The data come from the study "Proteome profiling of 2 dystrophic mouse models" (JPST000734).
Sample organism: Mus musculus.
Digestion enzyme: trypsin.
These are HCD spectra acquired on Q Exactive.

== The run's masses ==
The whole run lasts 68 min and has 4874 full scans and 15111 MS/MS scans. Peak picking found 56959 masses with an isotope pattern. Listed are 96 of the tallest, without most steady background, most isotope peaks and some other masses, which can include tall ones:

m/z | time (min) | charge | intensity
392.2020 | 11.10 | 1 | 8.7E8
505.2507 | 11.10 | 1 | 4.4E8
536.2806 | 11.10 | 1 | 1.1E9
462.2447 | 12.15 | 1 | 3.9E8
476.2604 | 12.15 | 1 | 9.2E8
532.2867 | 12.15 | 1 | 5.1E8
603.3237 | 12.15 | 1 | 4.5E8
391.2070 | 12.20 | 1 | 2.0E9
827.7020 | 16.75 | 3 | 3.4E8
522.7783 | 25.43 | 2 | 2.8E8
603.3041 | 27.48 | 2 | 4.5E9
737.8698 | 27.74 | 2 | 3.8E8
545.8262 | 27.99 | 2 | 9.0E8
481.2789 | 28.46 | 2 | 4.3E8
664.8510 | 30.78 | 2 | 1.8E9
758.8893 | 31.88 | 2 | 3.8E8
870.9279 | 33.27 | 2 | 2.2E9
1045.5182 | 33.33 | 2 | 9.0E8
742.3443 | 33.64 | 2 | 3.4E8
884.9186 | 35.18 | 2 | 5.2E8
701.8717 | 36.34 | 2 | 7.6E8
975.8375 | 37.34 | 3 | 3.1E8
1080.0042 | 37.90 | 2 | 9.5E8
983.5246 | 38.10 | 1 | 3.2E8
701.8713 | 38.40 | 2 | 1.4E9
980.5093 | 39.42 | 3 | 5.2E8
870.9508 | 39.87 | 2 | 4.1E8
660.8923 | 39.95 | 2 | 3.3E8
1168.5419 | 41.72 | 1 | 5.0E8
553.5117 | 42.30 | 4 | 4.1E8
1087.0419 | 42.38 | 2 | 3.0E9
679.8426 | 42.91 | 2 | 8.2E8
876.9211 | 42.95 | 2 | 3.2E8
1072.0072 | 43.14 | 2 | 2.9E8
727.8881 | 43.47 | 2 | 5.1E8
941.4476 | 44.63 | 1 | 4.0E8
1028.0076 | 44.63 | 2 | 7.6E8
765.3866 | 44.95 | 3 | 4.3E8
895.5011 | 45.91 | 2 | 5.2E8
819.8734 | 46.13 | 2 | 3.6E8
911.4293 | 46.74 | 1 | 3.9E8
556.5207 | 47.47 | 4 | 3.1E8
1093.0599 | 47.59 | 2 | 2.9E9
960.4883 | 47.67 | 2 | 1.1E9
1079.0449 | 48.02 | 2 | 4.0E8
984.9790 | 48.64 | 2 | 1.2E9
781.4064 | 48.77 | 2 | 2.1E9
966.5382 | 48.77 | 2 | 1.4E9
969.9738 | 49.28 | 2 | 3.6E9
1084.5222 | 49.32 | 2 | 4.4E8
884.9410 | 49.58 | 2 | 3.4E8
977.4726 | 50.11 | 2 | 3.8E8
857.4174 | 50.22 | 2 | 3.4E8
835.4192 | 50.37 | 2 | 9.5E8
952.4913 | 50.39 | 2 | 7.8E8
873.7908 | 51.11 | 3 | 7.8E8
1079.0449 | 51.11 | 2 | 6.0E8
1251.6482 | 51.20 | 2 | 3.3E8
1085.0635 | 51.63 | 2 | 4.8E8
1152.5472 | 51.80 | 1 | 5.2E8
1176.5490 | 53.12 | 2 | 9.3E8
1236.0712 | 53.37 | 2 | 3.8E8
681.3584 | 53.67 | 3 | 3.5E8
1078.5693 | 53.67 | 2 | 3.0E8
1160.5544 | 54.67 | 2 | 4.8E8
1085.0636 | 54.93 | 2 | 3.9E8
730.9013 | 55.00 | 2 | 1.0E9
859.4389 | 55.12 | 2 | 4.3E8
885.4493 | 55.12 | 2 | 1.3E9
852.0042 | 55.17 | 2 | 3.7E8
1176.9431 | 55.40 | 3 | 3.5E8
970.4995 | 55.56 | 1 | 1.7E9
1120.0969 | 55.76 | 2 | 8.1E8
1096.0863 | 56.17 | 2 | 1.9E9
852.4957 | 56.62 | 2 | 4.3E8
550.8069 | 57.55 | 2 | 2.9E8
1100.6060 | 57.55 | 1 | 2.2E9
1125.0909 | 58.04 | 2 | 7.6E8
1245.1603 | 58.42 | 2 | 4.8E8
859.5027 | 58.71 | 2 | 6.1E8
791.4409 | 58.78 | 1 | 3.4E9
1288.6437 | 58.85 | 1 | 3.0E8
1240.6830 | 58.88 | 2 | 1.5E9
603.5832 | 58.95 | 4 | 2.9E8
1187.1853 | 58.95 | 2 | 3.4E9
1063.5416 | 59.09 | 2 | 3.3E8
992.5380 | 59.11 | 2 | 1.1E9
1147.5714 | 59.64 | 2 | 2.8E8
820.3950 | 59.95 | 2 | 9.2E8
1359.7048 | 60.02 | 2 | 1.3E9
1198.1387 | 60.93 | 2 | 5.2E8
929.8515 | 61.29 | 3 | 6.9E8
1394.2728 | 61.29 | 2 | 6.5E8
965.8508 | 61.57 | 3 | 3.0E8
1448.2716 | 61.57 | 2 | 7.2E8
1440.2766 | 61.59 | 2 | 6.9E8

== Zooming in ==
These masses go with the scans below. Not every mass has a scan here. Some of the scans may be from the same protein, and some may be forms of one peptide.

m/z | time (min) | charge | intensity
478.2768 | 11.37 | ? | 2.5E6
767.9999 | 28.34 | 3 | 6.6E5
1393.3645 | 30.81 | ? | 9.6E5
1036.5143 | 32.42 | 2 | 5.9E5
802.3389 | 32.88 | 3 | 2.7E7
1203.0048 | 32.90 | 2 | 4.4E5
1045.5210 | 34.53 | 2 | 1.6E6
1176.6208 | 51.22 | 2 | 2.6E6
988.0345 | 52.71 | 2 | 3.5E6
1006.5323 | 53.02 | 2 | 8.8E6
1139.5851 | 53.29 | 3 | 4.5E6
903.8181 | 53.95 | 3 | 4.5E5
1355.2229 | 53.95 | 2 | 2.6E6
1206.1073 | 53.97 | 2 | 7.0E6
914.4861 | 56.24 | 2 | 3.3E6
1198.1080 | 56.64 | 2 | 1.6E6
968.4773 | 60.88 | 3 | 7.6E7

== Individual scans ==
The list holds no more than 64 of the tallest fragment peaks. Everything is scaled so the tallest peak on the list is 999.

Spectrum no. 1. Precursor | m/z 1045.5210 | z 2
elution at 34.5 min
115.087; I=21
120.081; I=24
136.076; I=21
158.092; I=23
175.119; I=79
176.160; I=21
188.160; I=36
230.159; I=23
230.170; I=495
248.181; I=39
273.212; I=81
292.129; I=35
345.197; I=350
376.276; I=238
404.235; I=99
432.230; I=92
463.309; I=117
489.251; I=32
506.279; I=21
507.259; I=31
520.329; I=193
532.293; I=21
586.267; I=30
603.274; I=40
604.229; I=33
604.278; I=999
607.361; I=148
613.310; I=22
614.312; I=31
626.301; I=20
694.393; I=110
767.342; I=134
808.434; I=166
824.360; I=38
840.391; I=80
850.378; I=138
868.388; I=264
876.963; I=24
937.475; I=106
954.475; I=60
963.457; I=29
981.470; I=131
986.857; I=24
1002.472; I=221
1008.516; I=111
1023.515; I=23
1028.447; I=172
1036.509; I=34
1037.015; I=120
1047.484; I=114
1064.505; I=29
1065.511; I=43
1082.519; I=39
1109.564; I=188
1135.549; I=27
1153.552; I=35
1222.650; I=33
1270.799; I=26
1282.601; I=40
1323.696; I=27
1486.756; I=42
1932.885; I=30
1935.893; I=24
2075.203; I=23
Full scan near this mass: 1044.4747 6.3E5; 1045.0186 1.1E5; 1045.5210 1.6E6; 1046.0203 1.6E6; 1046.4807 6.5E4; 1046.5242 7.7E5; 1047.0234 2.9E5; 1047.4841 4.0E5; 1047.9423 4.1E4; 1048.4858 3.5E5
Identified fragments: 376.276 -> y1 +K(+229.16), 463.309 -> y2 +S, 520.329 -> y3 +G, 607.361 -> y4 +S, 694.393 -> y5 +S, 808.434 -> y6 +N, 937.475 -> y7 +E, 1008.516 -> y8 +A, 1109.564 -> y9 +T, 1222.650 -> y10 +I, 1323.696 -> y11 +T, 1486.756 -> y12 +Y, 345.197 -> b1 +(+229.16)-D, 432.230 -> b2 +S, 489.251 -> b3 +G, 604.278 -> b4 +D, 767.342 -> b5 +Y, 868.388 -> b6 +T, 981.470 -> b7 +I, 1082.519 -> b8 +T, 1153.552 -> b9 +A, 1282.601 -> b10 +E, 586.267 -> b4-18, 850.378 -> b6-18, 963.457 -> b7-18, 1064.505 -> b8-18, 1135.549 -> b9-18, 404.235 -> a2, 840.391 -> a6, 1036.509 -> parent-18^2, 136.076 -> immonium Y, 230.170 -> whole tag
Proposed sequence: (+229.16)-DSGDYTITAENSSGSK(+229.16)
Conf.: almost certain, 99%
Alternative assignments: n/a

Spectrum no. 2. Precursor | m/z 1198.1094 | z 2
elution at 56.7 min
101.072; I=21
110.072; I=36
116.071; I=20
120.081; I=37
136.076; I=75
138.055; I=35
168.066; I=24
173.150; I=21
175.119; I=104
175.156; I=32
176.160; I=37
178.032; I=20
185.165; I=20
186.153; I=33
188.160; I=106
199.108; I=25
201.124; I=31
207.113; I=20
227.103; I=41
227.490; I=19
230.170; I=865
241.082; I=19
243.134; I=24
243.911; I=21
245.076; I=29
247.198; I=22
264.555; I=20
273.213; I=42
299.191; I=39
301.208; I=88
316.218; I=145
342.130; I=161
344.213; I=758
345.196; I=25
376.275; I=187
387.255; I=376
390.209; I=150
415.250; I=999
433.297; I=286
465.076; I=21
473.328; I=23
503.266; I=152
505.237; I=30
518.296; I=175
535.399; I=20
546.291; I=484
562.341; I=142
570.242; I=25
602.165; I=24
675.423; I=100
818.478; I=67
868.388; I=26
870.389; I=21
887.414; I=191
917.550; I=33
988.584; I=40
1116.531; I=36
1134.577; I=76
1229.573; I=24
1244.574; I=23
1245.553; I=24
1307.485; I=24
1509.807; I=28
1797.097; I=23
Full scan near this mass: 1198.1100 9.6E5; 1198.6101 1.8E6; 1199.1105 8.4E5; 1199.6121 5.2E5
Identified fragments: 376.275 -> y1 +K(+229.16), 433.297 -> y2 +G, 562.341 -> y3 +E, 675.423 -> y4 +I, 818.478 -> y5 +E(+14.02), 917.550 -> y6 +V, 988.584 -> y7 +A, 344.213 -> b1 +(+229.16)-N, 415.250 -> b2 +A, 546.291 -> b3 +M, 887.414 -> b6 +PED, 1244.574 -> b9 +IDE, 870.389 -> b6-17, 316.218 -> a1, 387.255 -> a2, 518.296 -> a3, 199.108 -> int. PE-28, 227.103 -> int. PE, 243.134 -> int. VE(+14.02), 245.076 -> int. ED, 342.130 -> int. PED, 570.242 -> int. PEDID, 136.076 -> immonium Y, 230.170 -> whole tag
Proposed sequence: (+229.16)-NAMPEDIDEYAVE(+14.02)IEGK(+229.16)
Conf.: highly likely, 90%
Alternative assignments: n/a

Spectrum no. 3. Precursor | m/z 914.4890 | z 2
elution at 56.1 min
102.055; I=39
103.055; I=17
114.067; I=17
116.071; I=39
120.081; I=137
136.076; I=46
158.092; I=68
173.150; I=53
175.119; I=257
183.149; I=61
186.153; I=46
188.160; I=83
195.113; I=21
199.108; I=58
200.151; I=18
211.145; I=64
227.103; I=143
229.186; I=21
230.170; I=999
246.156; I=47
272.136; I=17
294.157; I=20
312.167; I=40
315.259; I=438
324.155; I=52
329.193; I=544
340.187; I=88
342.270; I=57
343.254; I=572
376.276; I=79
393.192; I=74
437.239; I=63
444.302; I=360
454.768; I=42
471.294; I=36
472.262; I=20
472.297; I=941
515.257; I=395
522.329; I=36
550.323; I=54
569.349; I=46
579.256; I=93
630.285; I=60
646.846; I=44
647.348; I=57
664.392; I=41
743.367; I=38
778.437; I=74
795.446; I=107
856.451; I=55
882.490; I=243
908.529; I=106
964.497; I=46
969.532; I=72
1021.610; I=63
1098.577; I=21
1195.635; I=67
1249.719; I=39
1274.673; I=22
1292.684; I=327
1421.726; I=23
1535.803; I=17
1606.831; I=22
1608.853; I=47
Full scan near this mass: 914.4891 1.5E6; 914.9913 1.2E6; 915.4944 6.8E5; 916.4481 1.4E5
Identified fragments: 175.119 -> y1 +R, 246.156 -> y2 +A, 393.192 -> y3 +M(+15.99), 579.256 -> y5 +AN(+0.98), 743.367 -> y13^2, 343.254 -> b1 +(+229.16)-L, 472.297 -> b2 +E, 569.349 -> b3 +P, 795.446 -> b5 +PE, 908.529 -> b6 +L, 1021.610 -> b7 +I, 1249.719 -> b9 +LD, 158.092 -> y1-17, 329.193 -> y3-64, 515.257 -> y5-64, 630.285 -> y6-64, 856.451 -> y8-64, 969.532 -> y9-64, 1098.577 -> y10-64, 1195.635 -> y11-64, 1292.684 -> y12-64, 1421.726 -> y13-64, 315.259 -> a1, 444.302 -> a2, 882.490 -> parent-64^2, 195.113 -> int. PP, 199.108 -> int. EP-28, 227.103 -> int. EP, 324.155 -> int. EPP, 340.187 -> int. PEL, 437.239 -> int. PPEL, 550.323 -> int. PPELI, 102.055 -> immonium E, 230.170 -> whole tag
Proposed sequence: (+229.16)-LEPPELILDAN(+0.98)M(+15.99)AR
Conf.: highly likely, 95%
Alternative assignments: n/a

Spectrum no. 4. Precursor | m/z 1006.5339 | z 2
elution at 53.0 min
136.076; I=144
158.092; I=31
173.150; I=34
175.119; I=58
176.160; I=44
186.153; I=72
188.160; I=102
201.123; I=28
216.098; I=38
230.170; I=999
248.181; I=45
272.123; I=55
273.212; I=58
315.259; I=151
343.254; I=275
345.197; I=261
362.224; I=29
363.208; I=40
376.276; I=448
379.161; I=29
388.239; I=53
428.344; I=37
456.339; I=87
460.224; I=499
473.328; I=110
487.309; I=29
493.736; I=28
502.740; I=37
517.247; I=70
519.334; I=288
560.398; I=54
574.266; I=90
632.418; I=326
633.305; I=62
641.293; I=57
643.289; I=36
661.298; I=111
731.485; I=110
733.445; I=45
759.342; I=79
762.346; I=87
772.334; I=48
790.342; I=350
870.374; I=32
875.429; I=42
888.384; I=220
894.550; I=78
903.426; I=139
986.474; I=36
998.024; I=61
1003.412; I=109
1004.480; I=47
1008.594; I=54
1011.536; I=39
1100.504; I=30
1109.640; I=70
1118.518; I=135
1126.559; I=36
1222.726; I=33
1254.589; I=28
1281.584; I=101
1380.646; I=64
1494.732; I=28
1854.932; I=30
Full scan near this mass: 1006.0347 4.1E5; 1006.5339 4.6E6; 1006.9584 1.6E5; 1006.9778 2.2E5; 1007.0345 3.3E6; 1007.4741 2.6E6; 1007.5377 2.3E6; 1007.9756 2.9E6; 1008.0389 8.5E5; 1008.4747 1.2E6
Identified fragments: 376.276 -> y1 +K(+229.16), 519.334 -> y2 +E(+14.02), 632.418 -> y3 +L, 731.485 -> y4 +V, 894.550 -> y5 +Y, 1008.594 -> y6 +N, 1109.640 -> y7 +T, 1222.726 -> y8 +I, 345.197 -> b1 +(+229.16)-D, 460.224 -> b2 +D, 517.247 -> b3 +G, 574.266 -> b4 +G, 661.298 -> b5 +S, 790.342 -> b6 +E, 903.426 -> b7 +I, 1004.480 -> b8 +T, 1118.518 -> b9 +N, 1281.584 -> b10 +Y, 1380.646 -> b11 +V, 643.289 -> b5-18, 772.334 -> b6-18, 1100.504 -> b9-18, 633.305 -> a5, 762.346 -> a6, 875.429 -> a7, 998.024 -> parent-17^2, 216.098 -> int. TN, 379.161 -> int. TNY, 136.076 -> immonium Y, 230.170 -> whole tag
Proposed sequence: (+229.16)-DDGGSEITNYVLE(+14.02)K(+229.16)
Conf.: highly likely, 90%
Alternative assignments: n/a

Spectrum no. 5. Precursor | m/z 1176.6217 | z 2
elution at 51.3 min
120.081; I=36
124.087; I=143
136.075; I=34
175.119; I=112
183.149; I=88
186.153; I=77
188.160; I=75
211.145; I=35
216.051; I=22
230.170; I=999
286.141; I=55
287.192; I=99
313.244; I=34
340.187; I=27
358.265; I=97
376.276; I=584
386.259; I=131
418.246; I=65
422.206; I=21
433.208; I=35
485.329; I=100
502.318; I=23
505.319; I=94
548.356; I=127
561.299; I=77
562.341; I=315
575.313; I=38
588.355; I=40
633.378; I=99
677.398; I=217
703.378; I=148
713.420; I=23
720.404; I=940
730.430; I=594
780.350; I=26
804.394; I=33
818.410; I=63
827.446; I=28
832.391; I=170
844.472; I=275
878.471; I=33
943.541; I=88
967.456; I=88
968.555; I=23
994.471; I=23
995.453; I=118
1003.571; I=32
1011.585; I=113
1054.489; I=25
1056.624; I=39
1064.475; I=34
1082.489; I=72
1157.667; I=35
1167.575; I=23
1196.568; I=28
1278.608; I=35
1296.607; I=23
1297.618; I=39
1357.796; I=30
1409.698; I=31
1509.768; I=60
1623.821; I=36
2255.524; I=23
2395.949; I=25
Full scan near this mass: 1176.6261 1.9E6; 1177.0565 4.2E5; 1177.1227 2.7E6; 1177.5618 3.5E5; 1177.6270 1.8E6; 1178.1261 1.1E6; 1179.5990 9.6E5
Identified fragments: 376.276 -> y1 +K(+229.16), 505.319 -> y2 +E, 562.341 -> y3 +G, 633.378 -> y4 +A, 730.430 -> y5 +P, 844.472 -> y6 +N, 943.541 -> y7 +V, 1056.624 -> y8 +L, 1157.667 -> y9 +T, 1357.796 -> y11 +SL, 832.391 -> b5, 995.453 -> b6 +Y, 1082.489 -> b7 +S, 1296.607 -> b9 +LT, 1409.698 -> b10 +L, 358.265 -> y1-18, 827.446 -> y6-17, 1064.475 -> b7-18, 1278.608 -> b9-18, 804.394 -> a5, 967.456 -> a6, 1054.489 -> a7, 136.075 -> immonium Y, 230.170 -> whole tag
Proposed sequence: (+229.16)-DDSGK(+100.02)YSLTLVNPAGEK(+229.16)
Conf.: highly likely, 90%
Alternative assignments: n/a

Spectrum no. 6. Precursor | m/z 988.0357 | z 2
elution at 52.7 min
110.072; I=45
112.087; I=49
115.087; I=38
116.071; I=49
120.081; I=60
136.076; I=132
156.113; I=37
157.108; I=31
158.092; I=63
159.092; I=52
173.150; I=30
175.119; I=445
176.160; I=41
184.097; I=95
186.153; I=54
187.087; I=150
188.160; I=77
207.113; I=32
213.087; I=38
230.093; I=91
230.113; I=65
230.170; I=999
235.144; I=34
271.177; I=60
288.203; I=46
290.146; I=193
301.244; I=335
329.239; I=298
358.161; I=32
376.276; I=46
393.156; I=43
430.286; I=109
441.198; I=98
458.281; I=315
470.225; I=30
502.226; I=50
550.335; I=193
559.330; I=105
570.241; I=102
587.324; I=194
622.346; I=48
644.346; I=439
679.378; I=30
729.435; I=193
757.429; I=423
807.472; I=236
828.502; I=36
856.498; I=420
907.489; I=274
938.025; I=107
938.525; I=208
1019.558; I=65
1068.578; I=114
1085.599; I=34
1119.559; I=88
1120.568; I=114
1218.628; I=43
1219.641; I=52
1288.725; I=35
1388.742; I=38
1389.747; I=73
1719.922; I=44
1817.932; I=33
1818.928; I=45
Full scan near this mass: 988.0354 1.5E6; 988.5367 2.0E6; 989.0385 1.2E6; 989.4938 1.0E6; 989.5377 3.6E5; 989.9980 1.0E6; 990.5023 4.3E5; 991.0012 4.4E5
Identified fragments: 175.119 -> y1 +R, 288.203 -> y2 +L, 550.335 -> y4 +YV, 679.378 -> y5 +E, 907.489 -> y6 +K(+100.02), 1119.559 -> y8 +PD, 1218.628 -> y9 +V, 1388.742 -> y11 +GI, 329.239 -> b1 +(+229.16)-V, 458.281 -> b2 +E, 587.324 -> b3 +E, 644.346 -> b4 +G, 757.429 -> b5 +I, 856.498 -> b6 +V, 1068.578 -> b8 +PD, 157.108 -> y1-18, 158.092 -> y1-17, 271.177 -> y2-17, 301.244 -> a1, 430.286 -> a2, 559.330 -> a3, 729.435 -> a5, 828.502 -> a6, 213.087 -> int. PD, 358.161 -> int. K(+100.02)E, 441.198 -> int. PDK(+100.02), 570.241 -> int. PDK(+100.02)E, 112.087 -> immonium R-17, 136.076 -> immonium Y, 230.170 -> whole tag, 1120.568 -> y8 iso1, 1219.641 -> y9 iso1
Proposed sequence: (+229.16)-VEEGIVPDK(+100.02)EYVLR
Conf.: highly likely, 90%
Alternative assignments: n/a

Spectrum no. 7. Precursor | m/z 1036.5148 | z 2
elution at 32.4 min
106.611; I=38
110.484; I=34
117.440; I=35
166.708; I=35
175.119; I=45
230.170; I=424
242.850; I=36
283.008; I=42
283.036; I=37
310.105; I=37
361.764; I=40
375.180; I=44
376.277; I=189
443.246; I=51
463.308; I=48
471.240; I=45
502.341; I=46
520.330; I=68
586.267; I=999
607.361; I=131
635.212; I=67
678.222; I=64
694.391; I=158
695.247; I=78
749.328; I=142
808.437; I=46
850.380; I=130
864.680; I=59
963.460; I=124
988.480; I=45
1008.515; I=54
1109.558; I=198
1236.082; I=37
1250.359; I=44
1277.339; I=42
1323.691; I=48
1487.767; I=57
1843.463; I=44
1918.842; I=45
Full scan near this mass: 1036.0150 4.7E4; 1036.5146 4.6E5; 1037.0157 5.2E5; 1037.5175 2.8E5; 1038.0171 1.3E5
Compared with scan 1, this peptide measures about 18.01 Da lighter. Recurring here: scan 1's y2, y3, y4, y5, y6, y8, y9 and y11. Moved by the same mass: that scan's b3 to 471.240, b4 to 586.267, b5 to 749.328, b6 to 850.380, b7 to 963.460.
Identified fragments: 376.277 -> y1 +K(+229.16), 463.308 -> y2 +S, 520.330 -> y3 +G, 607.361 -> y4 +S, 694.391 -> y5 +S, 808.437 -> y6 +N, 1008.515 -> y8 +AE, 1109.558 -> y9 +T, 1323.691 -> y11 +TI, 471.240 -> b3 +(+229.16)-D(-18.01)SG, 586.267 -> b4 +D, 749.328 -> b5 +Y, 850.380 -> b6 +T, 963.460 -> b7 +I, 443.246 -> a3, 230.170 -> whole tag
Proposed sequence: (+229.16)-D(-18.01)SGDYTITAENSSGSK(+229.16)
Conf.: more likely than not, 65%
Alternative assignments: (+229.16)-DSGD(-18.01)YTITAENSSGSK(+229.16) (less likely, 15%); (+229.16)-DS(-18.01)GDYTITAENSSGSK(+229.16) (less likely, 5%)

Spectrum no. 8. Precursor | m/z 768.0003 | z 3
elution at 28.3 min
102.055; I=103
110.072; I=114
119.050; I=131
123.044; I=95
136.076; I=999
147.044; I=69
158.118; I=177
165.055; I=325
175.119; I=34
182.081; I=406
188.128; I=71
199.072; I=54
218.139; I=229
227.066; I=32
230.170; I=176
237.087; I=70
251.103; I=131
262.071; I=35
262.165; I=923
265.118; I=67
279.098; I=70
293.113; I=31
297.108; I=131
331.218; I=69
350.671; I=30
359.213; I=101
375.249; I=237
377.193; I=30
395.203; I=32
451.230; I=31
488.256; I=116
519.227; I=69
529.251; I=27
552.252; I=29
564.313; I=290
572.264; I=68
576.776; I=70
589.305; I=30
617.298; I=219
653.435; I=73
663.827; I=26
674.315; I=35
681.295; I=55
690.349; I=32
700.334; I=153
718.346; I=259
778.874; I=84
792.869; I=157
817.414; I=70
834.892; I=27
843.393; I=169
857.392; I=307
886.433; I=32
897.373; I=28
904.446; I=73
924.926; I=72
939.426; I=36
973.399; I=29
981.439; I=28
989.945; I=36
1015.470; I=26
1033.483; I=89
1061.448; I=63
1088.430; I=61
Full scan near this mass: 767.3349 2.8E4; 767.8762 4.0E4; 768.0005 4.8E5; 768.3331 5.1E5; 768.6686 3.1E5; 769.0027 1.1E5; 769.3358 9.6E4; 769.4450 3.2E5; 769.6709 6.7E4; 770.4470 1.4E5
Identified fragments: 182.081 -> y1 +Y, 297.108 -> y2 +D, 359.213 -> b1 +(+229.16)-E, 488.256 -> b2 +E, 617.298 -> b3 +E, 718.346 -> b4 +T, 817.414 -> b5 +V, 904.446 -> b6 +S, 1033.483 -> b7 +E, 663.827 -> b9^2 +HR, 792.869 -> b11^2 +EE, 857.392 -> b12^2 +E, 279.098 -> y2-18, 700.334 -> b4-18, 886.433 -> b6-18, 1015.470 -> b7-18, 576.776 -> b8-18^2, 331.218 -> a1, 589.305 -> a3, 690.349 -> a4, 265.118 -> int. EY-28, 293.113 -> int. EY, 552.252 -> int. EHRE, 102.055 -> immonium E, 110.072 -> immonium H, 136.076 -> immonium Y, 230.170 -> whole tag
Proposed sequence: (+229.16)-EEETVSEHREEEYEDY
Conf.: almost certain, 99%
Alternative assignments: n/a

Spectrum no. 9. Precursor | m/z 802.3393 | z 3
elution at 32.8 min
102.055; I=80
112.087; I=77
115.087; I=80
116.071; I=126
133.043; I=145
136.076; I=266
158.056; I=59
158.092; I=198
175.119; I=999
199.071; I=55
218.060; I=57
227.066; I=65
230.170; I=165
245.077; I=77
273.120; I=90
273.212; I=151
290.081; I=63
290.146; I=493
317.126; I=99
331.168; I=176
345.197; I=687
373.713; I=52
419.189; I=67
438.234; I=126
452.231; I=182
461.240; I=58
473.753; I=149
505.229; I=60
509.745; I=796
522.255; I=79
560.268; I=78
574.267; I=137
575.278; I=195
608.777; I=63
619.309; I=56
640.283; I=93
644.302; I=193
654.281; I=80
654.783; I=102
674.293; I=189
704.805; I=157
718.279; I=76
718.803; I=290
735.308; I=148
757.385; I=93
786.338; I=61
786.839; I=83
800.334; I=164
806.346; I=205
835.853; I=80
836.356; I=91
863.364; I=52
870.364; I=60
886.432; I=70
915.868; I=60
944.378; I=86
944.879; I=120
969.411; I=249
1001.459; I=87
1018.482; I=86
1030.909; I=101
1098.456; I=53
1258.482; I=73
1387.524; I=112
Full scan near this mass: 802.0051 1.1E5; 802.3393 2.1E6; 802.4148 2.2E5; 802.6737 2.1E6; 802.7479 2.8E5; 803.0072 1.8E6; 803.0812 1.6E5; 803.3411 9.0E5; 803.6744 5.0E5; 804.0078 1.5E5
Identified fragments: 175.119 -> y1 +R, 290.146 -> y2 +D, 419.189 -> y3 +E, 575.278 -> y5 +GV, 735.308 -> y6 +C(+57.02), 806.346 -> y7 +A, 969.411 -> y8 +Y, 1098.456 -> y9 +E, 1258.482 -> y10 +C(+57.02), 1387.524 -> y11 +E, 1030.909 -> y16^2, 345.197 -> b1 +(+229.16)-D, 505.229 -> b2 +C(+57.02), 331.168 -> b3^2 +R, 452.231 -> b5^2 +LE, 1018.482 -> b6 +D, 509.745 -> b6^2, 574.267 -> b7^2 +E, 654.281 -> b8^2 +C(+57.02), 718.803 -> b9^2 +E, 800.334 -> b10^2 +Y, 835.853 -> b11^2 +A, 915.868 -> b12^2 +C(+57.02), 944.378 -> b13^2 +G, 158.092 -> y1-17, 273.120 -> y2-17, 718.279 -> y6-17, 644.302 -> b3-17, 757.385 -> b4-17, 886.432 -> b5-17, 1001.459 -> b6-17, 218.060 -> int. C(+57.02)G, 227.066 -> int. ED-18, 245.077 -> int. ED, 290.081 -> int. EC(+57.02), 317.126 -> int. C(+57.02)GV, 102.055 -> immonium E, 112.087 -> immonium R-17, 133.043 -> immonium C(cam), 136.076 -> immonium Y, 230.170 -> whole tag, 654.783 -> b8^2 iso1, 836.356 -> b11^2 iso1, 944.879 -> b13^2 iso1
Proposed sequence: (+229.16)-DC(+57.02)RLEDEC(+57.02)EYAC(+57.02)GVEDR
Conf.: almost certain, 99%
Alternative assignments: n/a

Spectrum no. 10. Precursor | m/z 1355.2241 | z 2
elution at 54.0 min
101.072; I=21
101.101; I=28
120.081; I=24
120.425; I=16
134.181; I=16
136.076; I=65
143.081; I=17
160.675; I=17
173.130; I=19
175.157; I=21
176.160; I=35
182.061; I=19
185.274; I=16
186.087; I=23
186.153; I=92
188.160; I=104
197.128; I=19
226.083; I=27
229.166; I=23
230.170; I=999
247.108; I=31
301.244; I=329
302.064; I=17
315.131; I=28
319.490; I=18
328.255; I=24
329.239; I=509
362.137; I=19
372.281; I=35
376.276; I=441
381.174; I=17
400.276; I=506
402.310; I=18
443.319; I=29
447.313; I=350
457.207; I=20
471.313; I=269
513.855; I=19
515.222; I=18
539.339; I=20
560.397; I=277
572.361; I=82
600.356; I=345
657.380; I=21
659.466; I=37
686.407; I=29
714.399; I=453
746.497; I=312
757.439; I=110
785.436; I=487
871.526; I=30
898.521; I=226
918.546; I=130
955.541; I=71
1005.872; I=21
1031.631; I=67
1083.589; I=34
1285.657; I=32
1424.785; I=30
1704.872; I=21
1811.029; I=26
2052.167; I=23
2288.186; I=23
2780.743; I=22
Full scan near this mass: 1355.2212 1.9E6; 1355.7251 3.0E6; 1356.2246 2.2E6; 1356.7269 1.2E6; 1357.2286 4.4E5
Identified fragments: 376.276 -> y1 +K(+229.16), 447.313 -> y2 +A, 560.397 -> y3 +L, 659.466 -> y4 +V, 746.497 -> y5 +S, 918.546 -> y7 +GD, 1031.631 -> y8 +I, 1424.785 -> y11 +YTE, 329.239 -> b1 +(+229.16)-V, 400.276 -> b2 +A, 471.313 -> b3 +A, 600.356 -> b4 +E, 714.399 -> b5 +N, 785.436 -> b6 +A, 898.521 -> b7 +I, 955.541 -> b8 +G, 1285.657 -> b11 +QSD, 301.244 -> a1, 372.281 -> a2, 443.319 -> a3, 572.361 -> a4, 686.407 -> a5, 757.439 -> a6, 143.081 -> int. AA, 186.087 -> int. NA, 315.131 -> int. AEN, 101.072 -> immonium Q, 136.076 -> immonium Y, 230.170 -> whole tag
Proposed sequence: (+229.16)-VAAENAIGQSDYTEIGDSVLAK(+229.16)
Conf.: almost certain, 99%
Alternative assignments: n/a

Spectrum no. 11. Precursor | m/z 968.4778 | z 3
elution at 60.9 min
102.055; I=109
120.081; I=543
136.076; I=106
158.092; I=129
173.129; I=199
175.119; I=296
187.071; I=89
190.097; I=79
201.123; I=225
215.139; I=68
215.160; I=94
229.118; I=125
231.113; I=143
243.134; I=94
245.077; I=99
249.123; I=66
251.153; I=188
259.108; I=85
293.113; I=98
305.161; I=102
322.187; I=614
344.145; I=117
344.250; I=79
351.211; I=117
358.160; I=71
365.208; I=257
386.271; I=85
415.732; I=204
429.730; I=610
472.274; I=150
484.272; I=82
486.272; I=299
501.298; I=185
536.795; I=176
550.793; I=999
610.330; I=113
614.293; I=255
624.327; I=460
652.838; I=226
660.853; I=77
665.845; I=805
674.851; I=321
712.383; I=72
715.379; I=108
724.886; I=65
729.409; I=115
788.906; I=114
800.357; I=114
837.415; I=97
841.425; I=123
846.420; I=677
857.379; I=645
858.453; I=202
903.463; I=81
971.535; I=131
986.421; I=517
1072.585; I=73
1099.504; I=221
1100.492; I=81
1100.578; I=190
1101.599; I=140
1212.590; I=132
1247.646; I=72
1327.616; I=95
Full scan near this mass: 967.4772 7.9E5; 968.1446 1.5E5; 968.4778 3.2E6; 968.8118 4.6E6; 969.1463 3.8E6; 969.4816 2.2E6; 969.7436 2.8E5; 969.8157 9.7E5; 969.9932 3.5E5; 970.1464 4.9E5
Identified fragments: 175.119 -> y1 +R, 322.187 -> y2 +F, 614.293 -> y4 +YE, 800.357 -> y6 +GE, 857.379 -> y7 +G, 986.421 -> y8 +E, 1099.504 -> y9 +I, 1212.590 -> y10 +L, 1327.616 -> y11 +D, 386.271 -> b1 +(+229.16)-R, 501.298 -> b2 +D, 251.153 -> b2^2, 729.409 -> b4 +VE, 365.208 -> b4^2, 858.453 -> b5 +E, 429.730 -> b5^2, 971.535 -> b6 +L, 486.272 -> b6^2, 1100.578 -> b7 +E, 550.793 -> b7^2, 1247.646 -> b8 +F, 624.327 -> b8^2, 674.851 -> b9^2 +T, 788.906 -> b11^2 +VE, 846.420 -> b12^2 +D, 158.092 -> y1-17, 305.161 -> y2-17, 484.272 -> b2-17, 712.383 -> b4-17, 841.425 -> b5-17, 665.845 -> b9-18^2, 715.379 -> b10-18^2, 837.415 -> b12-18^2, 1072.585 -> a7, 173.129 -> int. TV-28, 187.071 -> int. EG, 201.123 -> int. TV, 215.139 -> int. EL-28, 229.118 -> int. VE, 231.113 -> int. FT-18, 243.134 -> int. EL, 245.077 -> int. ED, 249.123 -> int. FT, 293.113 -> int. EY, 344.145 -> int. DVE, 358.160 -> int. VEE, 102.055 -> immonium E, 120.081 -> immonium F, 136.076 -> immonium Y
Proposed sequence: (+229.16)-RDVEELEFTVEDLIEGGEYEFR
Conf.: almost certain, 99%
Alternative assignments: n/a

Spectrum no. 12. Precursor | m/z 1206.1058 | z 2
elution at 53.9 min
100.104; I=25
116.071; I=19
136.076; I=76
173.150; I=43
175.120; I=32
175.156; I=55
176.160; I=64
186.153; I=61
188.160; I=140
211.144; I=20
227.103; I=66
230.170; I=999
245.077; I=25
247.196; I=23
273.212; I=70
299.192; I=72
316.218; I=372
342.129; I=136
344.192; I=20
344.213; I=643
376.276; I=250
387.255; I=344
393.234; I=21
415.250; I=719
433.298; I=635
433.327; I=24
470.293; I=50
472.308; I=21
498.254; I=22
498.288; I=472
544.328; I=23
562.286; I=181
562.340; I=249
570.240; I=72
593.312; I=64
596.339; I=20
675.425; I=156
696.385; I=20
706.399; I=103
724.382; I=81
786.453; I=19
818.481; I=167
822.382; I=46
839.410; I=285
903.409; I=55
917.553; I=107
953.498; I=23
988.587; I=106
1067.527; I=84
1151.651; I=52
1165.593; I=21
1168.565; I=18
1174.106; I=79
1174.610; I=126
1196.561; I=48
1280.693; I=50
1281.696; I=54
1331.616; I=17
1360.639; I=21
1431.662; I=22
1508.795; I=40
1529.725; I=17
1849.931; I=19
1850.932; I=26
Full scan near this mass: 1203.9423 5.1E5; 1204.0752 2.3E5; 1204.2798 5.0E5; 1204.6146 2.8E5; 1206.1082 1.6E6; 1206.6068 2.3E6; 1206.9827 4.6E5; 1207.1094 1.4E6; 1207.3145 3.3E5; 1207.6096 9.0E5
Compared with scan 2, the neutral mass is about 15.99 Da heavier. Shared peaks include that scan's b2, y1, y2, y3, y4, y5, y6 and y7. Shifted by that mass: scan 2's b3 to 562.286, b6 to 903.409.
Identified fragments: 376.276 -> y1 +K(+229.16), 433.298 -> y2 +G, 562.340 -> y3 +E, 675.425 -> y4 +I, 818.481 -> y5 +E(+14.02), 917.553 -> y6 +V, 988.587 -> y7 +A, 1151.651 -> y8 +Y, 1280.693 -> y9 +E, 1508.795 -> y11 +ID, 1849.931 -> y14 +PED, 344.213 -> b1 +(+229.16)-N, 415.250 -> b2 +A, 562.286 -> b3 +M(+15.99), 903.409 -> b6 +PED, 544.328 -> y3-18, 498.288 -> b3-64, 724.382 -> b5-64, 839.410 -> b6-64, 1067.527 -> b8-64, 1196.561 -> b9-64, 1529.725 -> b12-64, 316.218 -> a1, 387.255 -> a2, 1174.106 -> parent-64^2, 227.103 -> int. PE, 245.077 -> int. ED, 342.129 -> int. PED, 570.240 -> int. PEDID, 136.076 -> immonium Y, 230.170 -> whole tag, 1174.610 -> parent-64^2 iso1, 1281.696 -> y9 iso1, 1850.932 -> y14 iso1
Proposed sequence: (+229.16)-NAM(+15.99)PEDIDEYAVE(+14.02)IEGK(+229.16)
Conf.: highly likely, 90%
Alternative assignments: n/a

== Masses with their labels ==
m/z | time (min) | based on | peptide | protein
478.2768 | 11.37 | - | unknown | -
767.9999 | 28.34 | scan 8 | (+229.16)-EEETVSEHREEEYEDY | Ttn
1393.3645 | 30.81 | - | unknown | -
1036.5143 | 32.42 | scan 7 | (+229.16)-D(-18.01)SGDYTITAENSSGSK(+229.16) (site uncertain) | Ttn
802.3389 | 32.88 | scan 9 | (+229.16)-DC(+57.02)RLEDEC(+57.02)EYAC(+57.02)GVEDR | Ttn
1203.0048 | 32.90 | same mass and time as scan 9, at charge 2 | (+229.16)-DC(+57.02)RLEDEC(+57.02)EYAC(+57.02)GVEDR | Ttn
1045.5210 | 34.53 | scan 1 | (+229.16)-DSGDYTITAENSSGSK(+229.16) | Ttn
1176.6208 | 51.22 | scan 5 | (+229.16)-DDSGK(+100.02)YSLTLVNPAGEK(+229.16) | Ttn
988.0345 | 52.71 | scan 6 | (+229.16)-VEEGIVPDK(+100.02)EYVLR | Ttn
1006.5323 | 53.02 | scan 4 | (+229.16)-DDGGSEITNYVLE(+14.02)K(+229.16) | Ttn
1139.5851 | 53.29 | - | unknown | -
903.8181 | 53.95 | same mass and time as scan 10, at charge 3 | (+229.16)-VAAENAIGQSDYTEIGDSVLAK(+229.16) | Ttn
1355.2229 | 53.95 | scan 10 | (+229.16)-VAAENAIGQSDYTEIGDSVLAK(+229.16) | Ttn
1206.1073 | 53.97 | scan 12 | (+229.16)-NAM(+15.99)PEDIDEYAVE(+14.02)IEGK(+229.16) | Ttn
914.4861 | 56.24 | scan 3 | (+229.16)-LEPPELILDAN(+0.98)M(+15.99)AR | Ttn
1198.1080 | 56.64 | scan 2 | (+229.16)-NAMPEDIDEYAVE(+14.02)IEGK(+229.16) | Ttn
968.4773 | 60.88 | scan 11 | (+229.16)-RDVEELEFTVEDLIEGGEYEFR | Ttn

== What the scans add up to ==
- Scans 1, 2, 3, 4, 5, 6, 7, 8, 9, 10, 11 and 12: 10 peptides of Titin (Ttn, A2ASS6). These scans cover residues 10606-10621, 13157-13173, 14672-14688, 15946-15967, 16135-16148, 17858-17879, 19002-19015, 20460-20476, 21151-21166 and 21891-21904 of its 35213 residues.